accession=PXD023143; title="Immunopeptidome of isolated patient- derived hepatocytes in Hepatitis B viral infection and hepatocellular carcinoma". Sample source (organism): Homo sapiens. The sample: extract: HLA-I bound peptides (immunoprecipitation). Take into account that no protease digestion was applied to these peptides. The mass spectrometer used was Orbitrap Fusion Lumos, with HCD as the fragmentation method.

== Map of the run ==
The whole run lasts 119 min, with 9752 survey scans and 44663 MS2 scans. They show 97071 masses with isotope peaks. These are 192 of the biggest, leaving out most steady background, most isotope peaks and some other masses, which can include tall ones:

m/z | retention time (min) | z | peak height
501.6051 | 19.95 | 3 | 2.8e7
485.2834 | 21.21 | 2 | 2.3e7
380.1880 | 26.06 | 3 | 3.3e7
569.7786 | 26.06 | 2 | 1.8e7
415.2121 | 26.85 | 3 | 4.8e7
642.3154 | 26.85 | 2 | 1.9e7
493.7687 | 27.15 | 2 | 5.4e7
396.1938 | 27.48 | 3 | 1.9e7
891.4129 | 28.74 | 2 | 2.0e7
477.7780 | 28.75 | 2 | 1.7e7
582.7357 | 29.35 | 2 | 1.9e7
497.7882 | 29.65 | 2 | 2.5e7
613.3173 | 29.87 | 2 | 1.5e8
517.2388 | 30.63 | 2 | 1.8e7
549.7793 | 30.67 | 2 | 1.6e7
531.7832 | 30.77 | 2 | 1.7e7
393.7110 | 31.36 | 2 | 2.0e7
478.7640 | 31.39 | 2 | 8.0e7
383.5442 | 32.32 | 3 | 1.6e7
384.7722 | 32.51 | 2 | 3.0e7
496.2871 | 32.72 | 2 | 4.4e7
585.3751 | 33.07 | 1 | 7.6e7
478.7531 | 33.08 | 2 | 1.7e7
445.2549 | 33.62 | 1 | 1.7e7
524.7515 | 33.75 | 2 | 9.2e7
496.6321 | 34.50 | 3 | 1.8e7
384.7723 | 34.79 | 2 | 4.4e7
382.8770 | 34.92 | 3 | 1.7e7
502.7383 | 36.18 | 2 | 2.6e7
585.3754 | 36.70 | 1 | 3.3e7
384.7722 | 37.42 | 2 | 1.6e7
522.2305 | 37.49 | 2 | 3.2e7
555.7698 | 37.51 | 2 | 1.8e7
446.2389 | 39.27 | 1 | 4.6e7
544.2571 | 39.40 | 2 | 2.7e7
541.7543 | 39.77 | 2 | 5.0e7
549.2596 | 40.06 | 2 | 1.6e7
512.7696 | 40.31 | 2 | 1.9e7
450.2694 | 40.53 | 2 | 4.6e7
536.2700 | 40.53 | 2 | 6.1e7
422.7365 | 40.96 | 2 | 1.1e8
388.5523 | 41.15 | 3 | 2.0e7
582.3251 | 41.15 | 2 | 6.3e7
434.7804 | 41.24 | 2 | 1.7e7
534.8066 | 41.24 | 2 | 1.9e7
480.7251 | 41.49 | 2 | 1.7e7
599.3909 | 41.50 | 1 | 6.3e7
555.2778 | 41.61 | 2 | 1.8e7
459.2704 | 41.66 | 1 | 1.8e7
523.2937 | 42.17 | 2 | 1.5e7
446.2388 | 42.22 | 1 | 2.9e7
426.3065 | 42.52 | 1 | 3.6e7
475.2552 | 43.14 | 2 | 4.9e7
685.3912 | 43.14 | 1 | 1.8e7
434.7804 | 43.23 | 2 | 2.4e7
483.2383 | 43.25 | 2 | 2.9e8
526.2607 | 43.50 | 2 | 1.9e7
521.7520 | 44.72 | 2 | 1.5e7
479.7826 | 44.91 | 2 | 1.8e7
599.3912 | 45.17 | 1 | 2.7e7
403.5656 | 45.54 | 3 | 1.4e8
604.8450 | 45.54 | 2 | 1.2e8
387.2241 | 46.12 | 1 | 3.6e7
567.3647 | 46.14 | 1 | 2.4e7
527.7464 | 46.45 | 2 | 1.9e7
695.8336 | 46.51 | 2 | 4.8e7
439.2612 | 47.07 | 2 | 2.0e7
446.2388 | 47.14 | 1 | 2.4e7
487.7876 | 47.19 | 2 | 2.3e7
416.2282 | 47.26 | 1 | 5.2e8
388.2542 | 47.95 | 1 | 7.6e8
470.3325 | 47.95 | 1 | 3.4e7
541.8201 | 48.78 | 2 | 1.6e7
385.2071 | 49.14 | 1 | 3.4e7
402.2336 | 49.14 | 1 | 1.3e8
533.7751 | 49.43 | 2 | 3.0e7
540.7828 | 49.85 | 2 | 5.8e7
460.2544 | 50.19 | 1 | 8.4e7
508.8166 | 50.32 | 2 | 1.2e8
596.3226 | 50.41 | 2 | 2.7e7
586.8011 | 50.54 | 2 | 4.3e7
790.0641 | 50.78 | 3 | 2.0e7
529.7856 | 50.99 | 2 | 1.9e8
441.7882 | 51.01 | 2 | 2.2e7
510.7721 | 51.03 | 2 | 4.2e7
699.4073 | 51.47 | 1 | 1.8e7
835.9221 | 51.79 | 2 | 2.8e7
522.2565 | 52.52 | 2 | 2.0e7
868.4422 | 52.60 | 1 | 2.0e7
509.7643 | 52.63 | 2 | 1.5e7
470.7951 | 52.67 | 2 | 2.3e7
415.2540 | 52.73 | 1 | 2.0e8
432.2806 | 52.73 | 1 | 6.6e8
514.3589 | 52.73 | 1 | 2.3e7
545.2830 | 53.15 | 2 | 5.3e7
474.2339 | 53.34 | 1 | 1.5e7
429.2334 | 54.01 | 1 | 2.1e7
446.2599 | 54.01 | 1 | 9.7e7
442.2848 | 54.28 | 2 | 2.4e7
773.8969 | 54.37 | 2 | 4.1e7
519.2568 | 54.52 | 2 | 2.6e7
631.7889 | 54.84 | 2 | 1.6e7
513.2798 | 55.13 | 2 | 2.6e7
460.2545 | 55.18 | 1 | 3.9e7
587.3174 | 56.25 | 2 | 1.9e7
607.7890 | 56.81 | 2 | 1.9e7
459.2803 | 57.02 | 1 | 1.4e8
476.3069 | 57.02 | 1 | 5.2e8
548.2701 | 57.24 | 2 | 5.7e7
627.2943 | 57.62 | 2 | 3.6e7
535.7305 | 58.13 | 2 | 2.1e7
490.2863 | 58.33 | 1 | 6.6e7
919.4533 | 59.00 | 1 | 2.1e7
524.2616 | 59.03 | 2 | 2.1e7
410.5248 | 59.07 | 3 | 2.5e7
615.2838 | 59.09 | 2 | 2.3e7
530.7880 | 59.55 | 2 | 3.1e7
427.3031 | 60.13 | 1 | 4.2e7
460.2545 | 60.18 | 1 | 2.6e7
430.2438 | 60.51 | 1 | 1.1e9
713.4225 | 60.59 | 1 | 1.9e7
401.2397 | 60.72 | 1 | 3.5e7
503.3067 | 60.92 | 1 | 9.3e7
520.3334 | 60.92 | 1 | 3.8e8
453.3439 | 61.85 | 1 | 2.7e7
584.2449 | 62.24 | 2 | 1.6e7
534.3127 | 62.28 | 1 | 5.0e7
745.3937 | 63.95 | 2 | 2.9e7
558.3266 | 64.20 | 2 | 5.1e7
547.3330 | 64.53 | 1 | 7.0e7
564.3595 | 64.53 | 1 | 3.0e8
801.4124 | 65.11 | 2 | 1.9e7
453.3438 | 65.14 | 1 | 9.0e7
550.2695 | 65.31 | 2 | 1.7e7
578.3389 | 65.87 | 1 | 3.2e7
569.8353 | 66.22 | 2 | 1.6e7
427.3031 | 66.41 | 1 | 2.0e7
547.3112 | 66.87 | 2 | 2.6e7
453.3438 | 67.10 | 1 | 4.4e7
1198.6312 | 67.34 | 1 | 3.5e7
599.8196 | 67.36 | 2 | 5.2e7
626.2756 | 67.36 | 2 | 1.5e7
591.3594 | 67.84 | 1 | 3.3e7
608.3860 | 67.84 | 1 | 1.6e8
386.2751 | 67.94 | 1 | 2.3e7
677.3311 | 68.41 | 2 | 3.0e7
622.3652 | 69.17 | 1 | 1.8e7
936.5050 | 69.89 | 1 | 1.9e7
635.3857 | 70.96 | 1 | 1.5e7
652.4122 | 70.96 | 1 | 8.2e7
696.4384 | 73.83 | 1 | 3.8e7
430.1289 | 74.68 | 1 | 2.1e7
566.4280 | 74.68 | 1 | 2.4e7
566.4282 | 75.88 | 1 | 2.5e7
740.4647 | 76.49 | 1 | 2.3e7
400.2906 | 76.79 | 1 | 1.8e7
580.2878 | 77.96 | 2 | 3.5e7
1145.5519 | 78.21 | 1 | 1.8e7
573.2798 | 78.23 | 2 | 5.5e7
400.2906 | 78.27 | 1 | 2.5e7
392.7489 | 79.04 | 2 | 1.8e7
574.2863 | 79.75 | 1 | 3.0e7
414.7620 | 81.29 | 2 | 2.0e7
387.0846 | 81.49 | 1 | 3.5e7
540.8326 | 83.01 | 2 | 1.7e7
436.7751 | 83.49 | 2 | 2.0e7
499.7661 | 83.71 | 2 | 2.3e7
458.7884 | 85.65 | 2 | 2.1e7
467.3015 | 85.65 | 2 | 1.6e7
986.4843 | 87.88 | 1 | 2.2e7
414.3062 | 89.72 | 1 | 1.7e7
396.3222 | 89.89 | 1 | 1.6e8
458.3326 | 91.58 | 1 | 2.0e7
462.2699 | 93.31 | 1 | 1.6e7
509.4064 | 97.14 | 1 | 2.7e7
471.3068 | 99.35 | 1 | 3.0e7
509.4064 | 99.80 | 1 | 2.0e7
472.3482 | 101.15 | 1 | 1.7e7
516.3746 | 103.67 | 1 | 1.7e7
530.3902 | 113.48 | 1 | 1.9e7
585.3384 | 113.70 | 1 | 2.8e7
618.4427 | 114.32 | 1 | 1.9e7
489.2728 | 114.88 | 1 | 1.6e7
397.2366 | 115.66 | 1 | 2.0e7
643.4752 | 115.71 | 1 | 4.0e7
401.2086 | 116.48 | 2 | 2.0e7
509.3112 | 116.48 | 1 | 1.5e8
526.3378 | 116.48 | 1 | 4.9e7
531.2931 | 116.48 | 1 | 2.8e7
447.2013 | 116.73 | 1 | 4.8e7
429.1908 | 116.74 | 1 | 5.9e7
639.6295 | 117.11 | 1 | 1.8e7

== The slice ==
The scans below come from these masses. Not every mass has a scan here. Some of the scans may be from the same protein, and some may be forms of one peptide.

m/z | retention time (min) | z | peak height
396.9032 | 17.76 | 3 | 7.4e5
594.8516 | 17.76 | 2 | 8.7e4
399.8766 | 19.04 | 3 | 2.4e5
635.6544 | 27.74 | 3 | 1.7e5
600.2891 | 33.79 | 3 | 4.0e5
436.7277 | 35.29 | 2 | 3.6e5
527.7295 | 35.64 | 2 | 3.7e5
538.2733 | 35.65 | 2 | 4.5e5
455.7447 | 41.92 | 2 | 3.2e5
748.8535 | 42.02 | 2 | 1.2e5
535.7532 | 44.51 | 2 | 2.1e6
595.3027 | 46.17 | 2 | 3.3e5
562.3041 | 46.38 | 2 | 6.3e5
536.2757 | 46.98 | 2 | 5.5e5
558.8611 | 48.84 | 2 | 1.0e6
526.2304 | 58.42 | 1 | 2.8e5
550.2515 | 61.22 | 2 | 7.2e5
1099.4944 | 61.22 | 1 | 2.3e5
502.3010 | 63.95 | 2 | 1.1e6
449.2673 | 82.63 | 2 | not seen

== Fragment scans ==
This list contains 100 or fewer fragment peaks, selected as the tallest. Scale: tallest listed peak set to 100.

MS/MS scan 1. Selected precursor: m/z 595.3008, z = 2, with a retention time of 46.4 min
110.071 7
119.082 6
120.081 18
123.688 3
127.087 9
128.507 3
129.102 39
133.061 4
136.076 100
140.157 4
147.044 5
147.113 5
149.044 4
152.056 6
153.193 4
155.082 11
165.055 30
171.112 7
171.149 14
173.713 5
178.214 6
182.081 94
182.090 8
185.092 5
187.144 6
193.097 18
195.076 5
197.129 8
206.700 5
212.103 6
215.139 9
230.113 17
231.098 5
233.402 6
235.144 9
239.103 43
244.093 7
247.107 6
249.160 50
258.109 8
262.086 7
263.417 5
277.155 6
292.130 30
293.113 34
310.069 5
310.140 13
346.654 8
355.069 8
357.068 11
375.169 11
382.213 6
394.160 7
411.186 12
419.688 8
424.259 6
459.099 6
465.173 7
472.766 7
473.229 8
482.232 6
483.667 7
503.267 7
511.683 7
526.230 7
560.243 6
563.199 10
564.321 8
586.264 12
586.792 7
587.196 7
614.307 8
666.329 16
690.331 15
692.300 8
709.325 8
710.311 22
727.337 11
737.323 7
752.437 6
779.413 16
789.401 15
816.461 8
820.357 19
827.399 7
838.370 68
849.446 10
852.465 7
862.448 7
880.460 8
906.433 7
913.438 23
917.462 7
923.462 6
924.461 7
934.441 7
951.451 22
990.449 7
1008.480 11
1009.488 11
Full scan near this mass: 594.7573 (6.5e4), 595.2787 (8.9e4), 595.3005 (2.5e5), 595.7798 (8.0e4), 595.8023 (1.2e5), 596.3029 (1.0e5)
Leading candidate: YLKNM(+15.99)ITQY
Reliability: 0.99
Labelled peaks:
136.076 → immonium Y
182.081 → y1
249.160 → a2
277.155 → b2
292.130 → y2-H2O
293.113 → y2-NH3
310.140 → y2
375.169 → int(NM(+15.99)I)
394.160 → y3-NH3
411.186 → y3
503.267 → int(LKNM(+15.99))
586.792 → prec-NH3^2
666.329 → b5
779.413 → b6
816.461 → b7-CH4SO
849.446 → y7-CH4SO
852.465 → a7
862.448 → b7-H2O
880.460 → b7
913.438 → y7
Likely interfering peptide: ETDHINQIGY/2 at m/z 595.28, with b2 231.098, y2 239.103, b6 710.311, b7 838.370, b8 951.451, b9 1008.480

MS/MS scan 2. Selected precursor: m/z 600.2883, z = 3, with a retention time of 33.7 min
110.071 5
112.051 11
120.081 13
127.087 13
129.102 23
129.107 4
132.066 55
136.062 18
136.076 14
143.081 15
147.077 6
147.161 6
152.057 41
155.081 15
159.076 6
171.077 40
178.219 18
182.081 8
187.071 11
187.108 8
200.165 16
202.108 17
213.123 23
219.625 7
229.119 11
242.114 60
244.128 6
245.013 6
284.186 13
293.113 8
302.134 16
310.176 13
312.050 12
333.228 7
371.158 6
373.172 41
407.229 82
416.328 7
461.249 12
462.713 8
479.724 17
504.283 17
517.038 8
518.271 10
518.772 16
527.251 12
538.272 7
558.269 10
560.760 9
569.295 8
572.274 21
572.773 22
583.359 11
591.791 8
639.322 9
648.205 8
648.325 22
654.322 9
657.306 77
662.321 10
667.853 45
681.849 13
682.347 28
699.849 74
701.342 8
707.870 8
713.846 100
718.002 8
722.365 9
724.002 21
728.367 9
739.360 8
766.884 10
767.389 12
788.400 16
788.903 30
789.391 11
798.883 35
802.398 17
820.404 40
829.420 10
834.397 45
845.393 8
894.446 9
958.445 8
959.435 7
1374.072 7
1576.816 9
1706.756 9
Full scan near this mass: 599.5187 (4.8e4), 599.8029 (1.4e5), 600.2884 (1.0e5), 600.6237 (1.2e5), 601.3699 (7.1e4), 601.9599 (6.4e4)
Leading candidate: unidentified

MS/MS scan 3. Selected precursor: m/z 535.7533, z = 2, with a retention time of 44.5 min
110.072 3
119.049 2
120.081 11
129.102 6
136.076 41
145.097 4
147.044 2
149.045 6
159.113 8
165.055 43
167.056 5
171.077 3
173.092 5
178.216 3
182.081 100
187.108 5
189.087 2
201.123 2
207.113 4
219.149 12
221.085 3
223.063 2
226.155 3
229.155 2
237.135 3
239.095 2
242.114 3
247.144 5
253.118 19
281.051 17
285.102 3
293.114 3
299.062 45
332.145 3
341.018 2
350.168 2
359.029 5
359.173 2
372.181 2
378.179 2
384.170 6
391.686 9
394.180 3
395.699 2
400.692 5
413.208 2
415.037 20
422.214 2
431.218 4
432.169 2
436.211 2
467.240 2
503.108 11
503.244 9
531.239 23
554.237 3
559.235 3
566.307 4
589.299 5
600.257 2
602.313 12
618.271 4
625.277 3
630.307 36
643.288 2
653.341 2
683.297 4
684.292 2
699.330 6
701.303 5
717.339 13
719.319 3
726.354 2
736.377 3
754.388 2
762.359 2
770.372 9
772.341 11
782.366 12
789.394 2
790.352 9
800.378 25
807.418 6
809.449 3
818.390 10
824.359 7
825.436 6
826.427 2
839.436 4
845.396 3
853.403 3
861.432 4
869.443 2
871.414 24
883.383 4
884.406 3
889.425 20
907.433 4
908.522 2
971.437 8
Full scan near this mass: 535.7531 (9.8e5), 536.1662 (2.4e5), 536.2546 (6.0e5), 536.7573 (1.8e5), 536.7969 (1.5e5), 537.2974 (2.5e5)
Leading candidate: VFM(+15.99)HVSTAY
Reliability: 0.99
Labelled peaks:
110.072 → immonium H
120.081 → immonium F
136.076 → immonium Y
145.097 → int(TA-CO)
159.113 → int(VS-CO)
171.077 → int(ST-H2O)
173.092 → int(TA)
182.081 → y1
187.108 → int(VS)
189.087 → int(ST)
219.149 → a2
237.135 → int(HV)
247.144 → b2
253.118 → y2
285.102 → int(M(+15.99)H)
350.168 → b6-H2O^2
359.173 → b6^2
384.170 → int(M(+15.99)HV)
394.180 → b3
400.692 → b7-H2O^2
432.169 → int(FM(+15.99)H)
436.211 → b8-H2O^2
467.240 → b4-CH4SO
503.244 → a4
531.239 → b4
566.307 → b5-CH4SO
602.313 → a5
630.307 → b5
653.341 → b6-CH4SO
699.330 → b6-H2O
717.339 → b6
754.388 → b7-CH4SO
800.378 → b7-H2O
818.390 → b7
824.359 → y7
861.432 → a8
871.414 → b8-H2O
889.425 → b8
907.433 → y8-CH4SO
971.437 → y8

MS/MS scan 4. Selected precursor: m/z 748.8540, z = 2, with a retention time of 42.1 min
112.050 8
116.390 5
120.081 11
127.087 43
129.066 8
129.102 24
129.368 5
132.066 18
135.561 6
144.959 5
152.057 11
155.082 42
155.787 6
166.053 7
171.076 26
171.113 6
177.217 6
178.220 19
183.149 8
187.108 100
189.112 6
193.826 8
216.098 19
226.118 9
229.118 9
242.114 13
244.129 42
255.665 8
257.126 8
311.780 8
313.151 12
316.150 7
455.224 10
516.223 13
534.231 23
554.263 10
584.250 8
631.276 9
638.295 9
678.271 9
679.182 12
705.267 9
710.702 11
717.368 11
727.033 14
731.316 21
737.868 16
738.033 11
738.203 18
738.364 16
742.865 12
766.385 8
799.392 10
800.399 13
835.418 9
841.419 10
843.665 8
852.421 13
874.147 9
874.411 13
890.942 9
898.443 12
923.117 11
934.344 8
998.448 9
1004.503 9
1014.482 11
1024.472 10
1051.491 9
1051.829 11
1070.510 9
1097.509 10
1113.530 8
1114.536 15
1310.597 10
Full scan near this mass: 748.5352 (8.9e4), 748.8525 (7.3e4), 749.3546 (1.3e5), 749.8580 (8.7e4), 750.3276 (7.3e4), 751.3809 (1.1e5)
Leading candidate: no reliable match

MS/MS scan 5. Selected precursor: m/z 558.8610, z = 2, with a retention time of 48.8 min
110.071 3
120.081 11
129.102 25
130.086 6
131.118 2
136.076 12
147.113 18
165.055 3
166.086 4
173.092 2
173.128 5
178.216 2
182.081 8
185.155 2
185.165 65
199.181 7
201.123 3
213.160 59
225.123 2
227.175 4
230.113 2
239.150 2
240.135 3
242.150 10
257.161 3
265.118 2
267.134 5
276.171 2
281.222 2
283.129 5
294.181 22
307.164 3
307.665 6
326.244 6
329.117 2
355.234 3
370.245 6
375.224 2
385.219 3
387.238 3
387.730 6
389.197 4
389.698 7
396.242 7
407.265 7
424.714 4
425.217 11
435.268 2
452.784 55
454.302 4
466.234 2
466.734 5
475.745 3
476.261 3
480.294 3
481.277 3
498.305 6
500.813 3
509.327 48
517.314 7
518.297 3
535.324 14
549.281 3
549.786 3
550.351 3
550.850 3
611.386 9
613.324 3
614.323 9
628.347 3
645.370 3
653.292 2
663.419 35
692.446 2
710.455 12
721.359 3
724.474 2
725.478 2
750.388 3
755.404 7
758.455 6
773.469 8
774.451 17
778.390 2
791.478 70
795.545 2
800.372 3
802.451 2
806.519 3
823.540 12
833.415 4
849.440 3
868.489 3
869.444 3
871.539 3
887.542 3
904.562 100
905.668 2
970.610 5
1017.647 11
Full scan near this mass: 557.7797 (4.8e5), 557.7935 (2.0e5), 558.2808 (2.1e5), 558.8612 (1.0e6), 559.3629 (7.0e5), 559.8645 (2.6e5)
Leading candidate: VLIQKQIFK
Reliability: 0.99
Labelled peaks:
120.081 → immonium F
129.102 → y1-H2O
130.086 → y1-NH3
147.113 → y1
185.165 → a2
199.181 → int(LI-CO)
213.160 → b2
227.175 → int(LI)
242.150 → int(IQ)
257.161 → int(QK)
276.171 → y2-H2O
294.181 → y2
326.244 → b3
355.234 → int(LIQ)
370.245 → int(IQK)
385.219 → int(QKQ)
387.730 → y6-NH3^2
396.242 → y6^2
407.265 → y3
452.784 → y7^2
454.302 → b4
498.305 → int(IQKQ)
500.813 → y8-NH3^2
509.327 → y8^2
517.314 → y4-H2O
518.297 → y4-NH3
535.324 → y4
550.351 → prec-NH3^2
550.850 → prec-NH3^2 13C
663.419 → y5
692.446 → b6-H2O
710.455 → b6
774.451 → y6-NH3
791.478 → y6
795.545 → a7
806.519 → b7-NH3
823.540 → b7
887.542 → y7-NH3
904.562 → y7
970.610 → b8
1017.647 → y8

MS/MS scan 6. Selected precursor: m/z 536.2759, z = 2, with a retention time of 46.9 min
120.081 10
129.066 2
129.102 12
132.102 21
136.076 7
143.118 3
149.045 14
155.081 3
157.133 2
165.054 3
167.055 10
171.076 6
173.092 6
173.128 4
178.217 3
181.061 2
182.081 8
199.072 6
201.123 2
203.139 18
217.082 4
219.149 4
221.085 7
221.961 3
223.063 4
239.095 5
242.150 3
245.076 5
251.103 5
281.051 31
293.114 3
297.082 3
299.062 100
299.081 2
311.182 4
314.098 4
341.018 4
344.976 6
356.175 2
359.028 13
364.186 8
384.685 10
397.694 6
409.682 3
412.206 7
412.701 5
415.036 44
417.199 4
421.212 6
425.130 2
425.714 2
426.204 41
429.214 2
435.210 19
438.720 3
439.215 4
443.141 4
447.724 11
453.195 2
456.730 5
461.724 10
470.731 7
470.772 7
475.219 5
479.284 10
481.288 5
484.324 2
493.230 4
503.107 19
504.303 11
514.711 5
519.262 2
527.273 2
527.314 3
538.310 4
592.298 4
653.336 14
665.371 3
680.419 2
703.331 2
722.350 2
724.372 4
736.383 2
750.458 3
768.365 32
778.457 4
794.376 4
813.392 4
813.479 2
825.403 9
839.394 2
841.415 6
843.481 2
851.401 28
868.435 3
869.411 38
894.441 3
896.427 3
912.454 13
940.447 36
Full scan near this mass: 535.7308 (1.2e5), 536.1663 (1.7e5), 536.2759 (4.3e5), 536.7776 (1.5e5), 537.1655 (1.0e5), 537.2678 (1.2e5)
Leading candidate: GPRGLGDDTAL
Reliability: 0.99
Labelled peaks:
132.102 → y1
155.081 → b2
203.139 → y2
311.182 → b3
384.685 → b8^2
426.204 → b9-H2O^2
435.210 → b9^2
461.724 → b10-H2O^2
470.731 → b10^2
481.288 → b5
527.273 → prec-H2O^2
538.310 → b6
653.336 → b7
768.365 → b8
841.415 → a9
851.401 → b9-H2O
869.411 → b9
912.454 → a10
940.447 → b10

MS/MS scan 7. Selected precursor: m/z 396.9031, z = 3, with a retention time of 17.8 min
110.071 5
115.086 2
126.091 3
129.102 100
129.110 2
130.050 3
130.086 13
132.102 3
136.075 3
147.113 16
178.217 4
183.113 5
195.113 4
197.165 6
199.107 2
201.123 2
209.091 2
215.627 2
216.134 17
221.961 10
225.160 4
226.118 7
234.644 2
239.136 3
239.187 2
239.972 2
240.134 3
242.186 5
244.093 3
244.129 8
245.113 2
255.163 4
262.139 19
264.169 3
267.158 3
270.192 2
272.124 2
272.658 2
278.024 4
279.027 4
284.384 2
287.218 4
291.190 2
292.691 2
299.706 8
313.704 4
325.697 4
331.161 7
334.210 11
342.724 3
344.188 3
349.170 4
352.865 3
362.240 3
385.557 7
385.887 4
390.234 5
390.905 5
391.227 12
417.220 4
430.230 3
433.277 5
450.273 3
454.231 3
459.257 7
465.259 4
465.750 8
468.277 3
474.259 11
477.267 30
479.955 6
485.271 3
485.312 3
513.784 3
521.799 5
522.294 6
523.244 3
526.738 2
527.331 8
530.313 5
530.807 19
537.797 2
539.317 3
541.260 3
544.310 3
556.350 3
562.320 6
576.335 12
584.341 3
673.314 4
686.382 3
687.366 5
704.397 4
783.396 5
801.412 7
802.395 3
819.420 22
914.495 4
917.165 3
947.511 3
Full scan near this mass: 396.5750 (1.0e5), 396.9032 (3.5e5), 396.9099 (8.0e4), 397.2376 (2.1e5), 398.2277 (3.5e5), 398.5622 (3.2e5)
Leading candidate: KLKDQVSKDK
Reliability: 0.99
Labelled peaks:
129.102 → y1-H2O
130.086 → y1-NH3
147.113 → y1
216.134 → int(SK)
225.160 → b2-NH3
234.644 → b4-NH3^2
239.136 → y4^2
242.186 → b2
244.093 → int(DQ)
244.129 → y2-H2O
245.113 → y2-NH3
262.139 → y2
331.161 → int(SKD)
344.188 → y6-NH3^2
390.234 → y3
390.905 → prec-H2O^3
391.227 → prec-NH3^3
430.230 → int(VSKD)
459.257 → y4-H2O
465.259 → y8-H2O^2
465.750 → y8-NH3^2
468.277 → b4-NH3
474.259 → y8^2
477.267 → y4
485.271 → int(LKDQ)
485.312 → b4
521.799 → b9^2
522.294 → y9-NH3^2
530.807 → y9^2
576.335 → y5
686.382 → y6-H2O
687.366 → y6-NH3
704.397 → y6
801.412 → y7-H2O
802.395 → y7-NH3
819.420 → y7
947.511 → y8

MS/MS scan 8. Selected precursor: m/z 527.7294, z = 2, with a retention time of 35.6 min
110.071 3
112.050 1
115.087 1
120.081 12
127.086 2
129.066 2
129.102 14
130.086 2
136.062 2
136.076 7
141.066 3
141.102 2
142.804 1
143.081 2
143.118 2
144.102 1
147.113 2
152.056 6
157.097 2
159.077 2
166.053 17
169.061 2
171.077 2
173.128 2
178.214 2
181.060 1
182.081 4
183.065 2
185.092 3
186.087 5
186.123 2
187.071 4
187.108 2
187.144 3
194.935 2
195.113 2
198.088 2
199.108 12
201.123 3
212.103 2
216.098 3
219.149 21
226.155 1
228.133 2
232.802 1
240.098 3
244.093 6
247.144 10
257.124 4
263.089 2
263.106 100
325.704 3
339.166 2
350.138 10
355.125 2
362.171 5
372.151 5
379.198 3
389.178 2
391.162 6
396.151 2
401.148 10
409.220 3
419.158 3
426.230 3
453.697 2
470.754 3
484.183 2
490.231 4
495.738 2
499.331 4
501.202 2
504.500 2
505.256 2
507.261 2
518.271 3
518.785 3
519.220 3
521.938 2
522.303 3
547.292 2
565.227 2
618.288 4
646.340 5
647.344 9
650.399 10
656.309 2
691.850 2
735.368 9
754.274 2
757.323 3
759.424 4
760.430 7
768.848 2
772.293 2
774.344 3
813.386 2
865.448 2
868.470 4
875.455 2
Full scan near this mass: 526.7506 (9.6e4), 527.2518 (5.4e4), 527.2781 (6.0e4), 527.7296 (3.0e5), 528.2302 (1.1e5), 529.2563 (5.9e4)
Leading candidate: VFDQQSSPM(+15.99)
Reliability: 0.99
Labelled peaks:
120.081 → immonium F
157.097 → int(SP-CO)
166.053 → y1
185.092 → int(SP)
198.088 → int(QS-H2O)
199.108 → y2-CH4SO
216.098 → int(QS)
219.149 → a2
244.093 → int(DQ)
247.144 → b2
257.124 → int(QQ)
263.106 → y2
350.138 → y3
362.171 → b3
372.151 → int(DQQ)
391.162 → int(FDQ)
419.158 → y4-H2O
490.231 → b4
519.220 → prec-NH3^2
565.227 → y5
618.288 → b5
774.344 → b7-H2O

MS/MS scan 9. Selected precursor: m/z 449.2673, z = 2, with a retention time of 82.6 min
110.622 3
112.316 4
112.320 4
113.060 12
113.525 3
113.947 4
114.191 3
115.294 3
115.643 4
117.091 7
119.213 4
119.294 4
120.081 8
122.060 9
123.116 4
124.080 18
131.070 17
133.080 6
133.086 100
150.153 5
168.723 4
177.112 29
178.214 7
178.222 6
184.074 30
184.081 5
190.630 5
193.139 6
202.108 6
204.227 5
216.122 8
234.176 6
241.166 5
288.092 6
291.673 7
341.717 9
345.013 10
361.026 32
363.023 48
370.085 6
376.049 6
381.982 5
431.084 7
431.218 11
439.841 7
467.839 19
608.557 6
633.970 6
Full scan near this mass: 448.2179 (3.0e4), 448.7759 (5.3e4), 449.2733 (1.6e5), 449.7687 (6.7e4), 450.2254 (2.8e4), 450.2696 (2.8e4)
Leading candidate: unknown

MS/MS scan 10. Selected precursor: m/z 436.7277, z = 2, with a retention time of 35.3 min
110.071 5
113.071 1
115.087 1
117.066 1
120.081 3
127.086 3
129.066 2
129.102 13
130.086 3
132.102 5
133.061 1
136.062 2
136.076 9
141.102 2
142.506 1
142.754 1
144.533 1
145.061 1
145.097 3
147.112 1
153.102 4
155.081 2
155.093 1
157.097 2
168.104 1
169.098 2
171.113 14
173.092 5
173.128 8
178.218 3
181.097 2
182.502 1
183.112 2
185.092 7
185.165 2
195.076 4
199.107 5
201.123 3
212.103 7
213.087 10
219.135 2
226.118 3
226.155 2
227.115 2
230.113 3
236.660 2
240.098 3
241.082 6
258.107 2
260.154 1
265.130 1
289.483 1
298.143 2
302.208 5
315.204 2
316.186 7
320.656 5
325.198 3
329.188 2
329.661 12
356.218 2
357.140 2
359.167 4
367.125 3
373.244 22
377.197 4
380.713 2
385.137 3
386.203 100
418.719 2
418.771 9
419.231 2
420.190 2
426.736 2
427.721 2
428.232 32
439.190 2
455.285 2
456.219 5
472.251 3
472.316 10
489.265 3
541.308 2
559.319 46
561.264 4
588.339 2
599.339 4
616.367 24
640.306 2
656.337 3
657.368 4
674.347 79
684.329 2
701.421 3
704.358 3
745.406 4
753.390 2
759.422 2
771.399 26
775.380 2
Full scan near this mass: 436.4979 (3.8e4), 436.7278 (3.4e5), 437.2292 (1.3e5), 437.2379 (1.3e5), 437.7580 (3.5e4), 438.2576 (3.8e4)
Leading candidate: TPDSRPSL
Reliability: 0.90
Labelled peaks:
132.102 → y1
157.097 → int(PS-CO)
171.113 → a2
181.097 → b2-H2O
185.092 → int(PS)
199.107 → b2
201.123 → y2-H2O
213.087 → int(PD)
219.135 → y2
316.186 → y3
359.167 → int(DSR)
377.197 → y7-H2O^2
386.203 → y7^2
427.721 → prec-H2O^2
456.219 → int(PDSR)
541.308 → y5-H2O
559.319 → y5
640.306 → int(PDSRPS)
656.337 → y6-H2O
674.347 → y6
753.390 → y7-H2O
771.399 → y7

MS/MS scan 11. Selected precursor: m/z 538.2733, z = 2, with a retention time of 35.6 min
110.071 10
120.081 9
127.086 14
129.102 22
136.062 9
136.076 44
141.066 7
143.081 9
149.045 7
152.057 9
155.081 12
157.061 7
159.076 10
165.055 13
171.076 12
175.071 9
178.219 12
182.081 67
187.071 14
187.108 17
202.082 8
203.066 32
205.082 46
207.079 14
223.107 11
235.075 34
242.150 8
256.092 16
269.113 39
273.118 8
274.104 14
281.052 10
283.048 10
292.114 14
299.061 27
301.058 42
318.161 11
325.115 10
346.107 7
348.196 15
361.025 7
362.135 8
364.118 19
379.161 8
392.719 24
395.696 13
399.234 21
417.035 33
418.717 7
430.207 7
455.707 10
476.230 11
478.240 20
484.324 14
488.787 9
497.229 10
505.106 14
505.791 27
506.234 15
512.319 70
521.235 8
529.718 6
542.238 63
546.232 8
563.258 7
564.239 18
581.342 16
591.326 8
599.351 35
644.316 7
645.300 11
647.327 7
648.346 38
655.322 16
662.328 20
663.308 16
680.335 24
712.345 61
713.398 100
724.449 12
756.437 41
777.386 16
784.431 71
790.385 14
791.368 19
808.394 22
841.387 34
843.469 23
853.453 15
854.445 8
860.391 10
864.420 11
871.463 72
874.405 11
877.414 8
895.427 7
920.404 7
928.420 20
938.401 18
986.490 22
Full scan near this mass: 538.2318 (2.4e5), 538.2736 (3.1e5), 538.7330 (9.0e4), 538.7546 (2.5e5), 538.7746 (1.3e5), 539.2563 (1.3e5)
Leading candidate: RELISNASDA
Reliability: 0.99
Labelled peaks:
187.071 → y2-H2O
205.082 → y2
273.118 → int(SNA)
274.104 → y3-H2O
292.114 → y3
348.196 → b6-H2O^2
392.719 → b7^2
399.234 → b3
484.324 → a4
512.319 → b4
581.342 → b5-H2O
599.351 → b5
713.398 → b6
756.437 → a7
784.431 → b7
843.469 → a8
853.453 → b8-H2O
871.463 → b8
986.490 → b9

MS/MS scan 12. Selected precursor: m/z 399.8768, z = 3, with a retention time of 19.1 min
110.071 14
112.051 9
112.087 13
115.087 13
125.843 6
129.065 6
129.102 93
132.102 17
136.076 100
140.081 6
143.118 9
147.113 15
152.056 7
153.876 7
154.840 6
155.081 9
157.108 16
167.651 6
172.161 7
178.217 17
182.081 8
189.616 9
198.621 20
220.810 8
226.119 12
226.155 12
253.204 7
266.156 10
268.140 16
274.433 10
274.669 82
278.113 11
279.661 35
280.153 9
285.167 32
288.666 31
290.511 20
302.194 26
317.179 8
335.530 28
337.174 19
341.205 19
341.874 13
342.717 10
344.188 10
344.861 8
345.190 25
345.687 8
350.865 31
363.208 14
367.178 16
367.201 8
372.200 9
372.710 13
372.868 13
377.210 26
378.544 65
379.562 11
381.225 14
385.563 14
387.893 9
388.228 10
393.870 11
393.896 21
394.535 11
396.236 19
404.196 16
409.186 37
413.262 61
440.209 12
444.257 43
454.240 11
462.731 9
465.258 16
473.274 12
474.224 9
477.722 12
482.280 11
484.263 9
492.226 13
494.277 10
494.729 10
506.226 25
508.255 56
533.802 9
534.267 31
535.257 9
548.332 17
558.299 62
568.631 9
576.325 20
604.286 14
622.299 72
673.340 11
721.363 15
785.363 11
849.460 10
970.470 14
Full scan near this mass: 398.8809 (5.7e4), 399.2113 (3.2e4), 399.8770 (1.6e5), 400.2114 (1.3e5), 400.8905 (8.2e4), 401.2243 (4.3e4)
Leading candidate: RQKYNVRSM(+15.99)
Reliability: 0.99
Labelled peaks:
112.087 → immonium R-NH3
136.076 → immonium Y
198.621 → b3-NH3^2
268.140 → b2-NH3
279.661 → b4-H2O^2
280.153 → b4-NH3^2
285.167 → b2
288.666 → b4^2
337.174 → b5-NH3^2
345.190 → y3-CH4SO
345.687 → b5^2
378.544 → prec-CH4SO^3
393.870 → prec-H2O^3
396.236 → b3-NH3
409.186 → y3
413.262 → b3
444.257 → y4-CH4SO
473.274 → b7^2
508.255 → y4
534.267 → int(QKYN)
548.332 → a4
558.299 → y5-CH4SO
576.325 → b4
604.286 → y5-H2O
622.299 → y5
673.340 → b5-NH3
721.363 → y6-CH4SO
785.363 → y6
849.460 → y7-CH4SO

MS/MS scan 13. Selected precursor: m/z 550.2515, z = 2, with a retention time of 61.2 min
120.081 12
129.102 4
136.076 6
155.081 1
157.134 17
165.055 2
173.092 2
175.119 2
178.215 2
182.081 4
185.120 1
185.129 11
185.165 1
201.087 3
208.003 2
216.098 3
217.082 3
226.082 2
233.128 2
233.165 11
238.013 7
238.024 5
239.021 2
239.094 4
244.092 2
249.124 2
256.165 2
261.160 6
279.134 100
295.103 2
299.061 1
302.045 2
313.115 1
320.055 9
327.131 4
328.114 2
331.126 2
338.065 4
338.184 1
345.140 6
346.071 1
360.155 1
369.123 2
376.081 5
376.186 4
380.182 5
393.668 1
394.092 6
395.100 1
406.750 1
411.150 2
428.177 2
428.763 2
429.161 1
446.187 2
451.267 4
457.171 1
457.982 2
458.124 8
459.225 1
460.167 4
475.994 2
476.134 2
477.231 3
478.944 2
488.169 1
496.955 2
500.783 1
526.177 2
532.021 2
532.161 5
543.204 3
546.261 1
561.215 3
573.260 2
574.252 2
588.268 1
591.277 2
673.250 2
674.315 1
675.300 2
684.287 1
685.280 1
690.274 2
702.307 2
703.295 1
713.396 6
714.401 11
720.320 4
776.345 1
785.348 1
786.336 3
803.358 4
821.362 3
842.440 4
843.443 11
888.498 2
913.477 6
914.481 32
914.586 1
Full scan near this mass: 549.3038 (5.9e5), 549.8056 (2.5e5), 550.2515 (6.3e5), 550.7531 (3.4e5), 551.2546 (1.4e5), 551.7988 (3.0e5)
Leading candidate: FLDTNETPY
Reliability: 0.99
Labelled peaks:
120.081 → immonium F
136.076 → immonium Y
182.081 → y1
233.165 → a2
261.160 → b2
279.134 → y2
313.115 → int(DTN-H2O)
327.131 → int(TNE-H2O)
331.126 → int(DTN)
345.140 → int(TNE)
376.186 → b3
380.182 → y3
446.187 → int(TNET)
459.225 → b4-H2O
460.167 → int(DTNE)
477.231 → b4
574.252 → b5-NH3
591.277 → b5
702.307 → b6-H2O
703.295 → b6-NH3
720.320 → b6
803.358 → b7-H2O
821.362 → b7

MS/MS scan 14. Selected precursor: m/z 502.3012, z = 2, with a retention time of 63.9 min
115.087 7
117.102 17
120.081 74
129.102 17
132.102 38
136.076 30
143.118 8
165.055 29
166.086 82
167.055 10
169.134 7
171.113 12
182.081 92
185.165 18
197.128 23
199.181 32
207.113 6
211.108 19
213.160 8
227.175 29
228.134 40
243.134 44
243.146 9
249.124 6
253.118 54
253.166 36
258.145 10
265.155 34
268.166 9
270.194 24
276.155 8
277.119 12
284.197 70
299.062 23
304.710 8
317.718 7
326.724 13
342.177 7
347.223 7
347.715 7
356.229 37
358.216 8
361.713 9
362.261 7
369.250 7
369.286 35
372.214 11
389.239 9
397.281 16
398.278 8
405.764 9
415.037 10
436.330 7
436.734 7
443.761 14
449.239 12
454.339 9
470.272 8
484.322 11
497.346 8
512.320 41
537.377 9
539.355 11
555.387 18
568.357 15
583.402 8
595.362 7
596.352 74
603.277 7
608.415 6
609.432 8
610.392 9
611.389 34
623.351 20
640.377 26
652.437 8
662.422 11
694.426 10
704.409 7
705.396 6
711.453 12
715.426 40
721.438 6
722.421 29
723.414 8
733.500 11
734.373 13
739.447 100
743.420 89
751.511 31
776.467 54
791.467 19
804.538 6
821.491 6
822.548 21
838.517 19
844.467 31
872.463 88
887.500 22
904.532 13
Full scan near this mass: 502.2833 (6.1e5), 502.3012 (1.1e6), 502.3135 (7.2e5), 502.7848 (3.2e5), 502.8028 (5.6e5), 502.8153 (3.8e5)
Leading candidate: VQNKLGVVF
Reliability: 0.99
Labelled peaks:
120.081 → immonium F
166.086 → y1
211.108 → b2-NH3
228.134 → b2
265.155 → y2
342.177 → b3
356.229 → int(NKL)
361.713 → b7-NH3^2
369.250 → int(LGVV)
398.278 → int(KLGV)
470.272 → b4
623.351 → b6-NH3
640.377 → b6
662.422 → y6
711.453 → a7
721.438 → b7-H2O
722.421 → b7-NH3
739.447 → b7
776.467 → y7
821.491 → b8-NH3
838.517 → b8
887.500 → y8-NH3
904.532 → y8

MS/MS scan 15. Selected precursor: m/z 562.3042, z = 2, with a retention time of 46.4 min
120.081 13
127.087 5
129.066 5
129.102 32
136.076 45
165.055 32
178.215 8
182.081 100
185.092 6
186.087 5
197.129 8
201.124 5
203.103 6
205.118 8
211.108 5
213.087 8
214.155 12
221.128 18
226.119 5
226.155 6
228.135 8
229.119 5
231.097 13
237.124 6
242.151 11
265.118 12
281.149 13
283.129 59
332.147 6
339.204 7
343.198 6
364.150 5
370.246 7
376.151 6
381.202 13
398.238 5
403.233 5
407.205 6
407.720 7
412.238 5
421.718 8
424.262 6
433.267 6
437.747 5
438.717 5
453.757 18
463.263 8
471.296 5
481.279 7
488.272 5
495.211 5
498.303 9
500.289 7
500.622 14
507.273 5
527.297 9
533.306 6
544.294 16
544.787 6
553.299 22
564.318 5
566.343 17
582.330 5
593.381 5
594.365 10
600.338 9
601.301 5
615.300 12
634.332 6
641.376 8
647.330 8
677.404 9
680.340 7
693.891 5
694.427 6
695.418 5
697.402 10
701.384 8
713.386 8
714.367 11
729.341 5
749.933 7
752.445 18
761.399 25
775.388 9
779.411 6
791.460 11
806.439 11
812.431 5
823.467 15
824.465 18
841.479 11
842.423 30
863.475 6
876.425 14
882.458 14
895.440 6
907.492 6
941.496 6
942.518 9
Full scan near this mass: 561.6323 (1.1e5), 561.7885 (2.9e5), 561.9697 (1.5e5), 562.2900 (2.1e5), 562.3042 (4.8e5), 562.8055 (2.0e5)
Leading candidate: QLKQLTETY
Reliability: 0.99
Labelled peaks:
136.076 → immonium Y
182.081 → y1
214.155 → a2
242.151 → b2
265.118 → y2-H2O
283.129 → y2
332.147 → int(TET)
343.198 → int(QLT)
370.246 → b3
412.238 → b7-H2O^2
471.296 → int(KQLT)
481.279 → b4-NH3
495.211 → y4-H2O
498.303 → b4
553.299 → prec-H2O^2
593.381 → b5-H2O
594.365 → b5-NH3
694.427 → b6-H2O
823.467 → b7-H2O
841.479 → b7
882.458 → y7
942.518 → b8

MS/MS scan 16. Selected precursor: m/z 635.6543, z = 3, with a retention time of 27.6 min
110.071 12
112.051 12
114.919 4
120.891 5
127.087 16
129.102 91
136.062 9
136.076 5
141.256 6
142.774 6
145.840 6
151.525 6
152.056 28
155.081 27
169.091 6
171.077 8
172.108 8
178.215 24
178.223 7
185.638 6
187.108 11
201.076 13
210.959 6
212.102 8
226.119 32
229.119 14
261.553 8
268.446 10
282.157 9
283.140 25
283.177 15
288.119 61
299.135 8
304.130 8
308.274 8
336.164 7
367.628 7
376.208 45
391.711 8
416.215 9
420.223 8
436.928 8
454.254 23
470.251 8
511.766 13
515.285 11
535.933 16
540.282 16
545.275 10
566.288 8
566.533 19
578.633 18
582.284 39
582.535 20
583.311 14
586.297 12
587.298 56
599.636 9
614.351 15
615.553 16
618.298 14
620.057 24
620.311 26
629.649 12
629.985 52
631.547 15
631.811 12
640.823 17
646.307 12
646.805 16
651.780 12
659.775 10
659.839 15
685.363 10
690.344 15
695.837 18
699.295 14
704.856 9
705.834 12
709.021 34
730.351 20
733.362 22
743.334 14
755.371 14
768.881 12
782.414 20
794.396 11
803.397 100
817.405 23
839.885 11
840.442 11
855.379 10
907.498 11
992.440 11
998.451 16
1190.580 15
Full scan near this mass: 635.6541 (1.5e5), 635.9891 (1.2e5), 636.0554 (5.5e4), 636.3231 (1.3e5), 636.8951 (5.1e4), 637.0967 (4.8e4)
Leading candidate: unassigned

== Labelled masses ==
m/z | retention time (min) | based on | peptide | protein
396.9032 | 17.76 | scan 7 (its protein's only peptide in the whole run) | KLKDQVSKDK | TEAD2 (rests on one peptide)
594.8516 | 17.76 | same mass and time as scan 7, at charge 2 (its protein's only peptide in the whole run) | KLKDQVSKDK | TEAD2 (rests on one peptide)
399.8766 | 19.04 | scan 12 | RQKYNVRSM(+15.99) | RPL26L1 (or a close relative)
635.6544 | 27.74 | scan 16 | unknown | -
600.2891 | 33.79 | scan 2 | unknown | -
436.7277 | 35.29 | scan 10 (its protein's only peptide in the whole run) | TPDSRPSL | CDC16 (rests on one peptide)
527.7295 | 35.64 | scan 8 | VFDQQSSPM(+15.99) | INPPL1
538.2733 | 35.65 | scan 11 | RELISNASDA | HSP90AB1 (or a close relative)
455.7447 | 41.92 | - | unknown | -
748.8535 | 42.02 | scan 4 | unknown | -
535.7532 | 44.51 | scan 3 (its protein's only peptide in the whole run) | VFM(+15.99)HVSTAY | FAR1 (rests on one peptide)
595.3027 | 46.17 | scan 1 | YLKNM(+15.99)ITQY | IPO7
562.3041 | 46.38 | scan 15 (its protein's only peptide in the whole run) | QLKQLTETY | PIBF1 (rests on one peptide)
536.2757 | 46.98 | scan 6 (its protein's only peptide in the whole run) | GPRGLGDDTAL | VMO1 (rests on one peptide)
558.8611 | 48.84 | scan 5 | VLIQKQIFK | IPO7
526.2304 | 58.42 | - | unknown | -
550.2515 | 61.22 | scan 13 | FLDTNETPY | XRCC5
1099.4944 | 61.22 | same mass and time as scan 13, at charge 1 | FLDTNETPY | XRCC5
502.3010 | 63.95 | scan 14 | VQNKLGVVF | INPPL1
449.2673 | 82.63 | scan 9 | unknown | -

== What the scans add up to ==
- Scans 1 and 5: 2 peptides of Importin-7 (IPO7, O95373). These scans cover residues 59-67 and 197-205 of its 1038 residues.
- Scans 8 and 14: 2 peptides of Phosphatidylinositol 3,4,5-trisphosphate 5-phosphatase 2 (INPPL1, O15357). These scans cover residues 235-243 and 373-381 of its 1258 residues.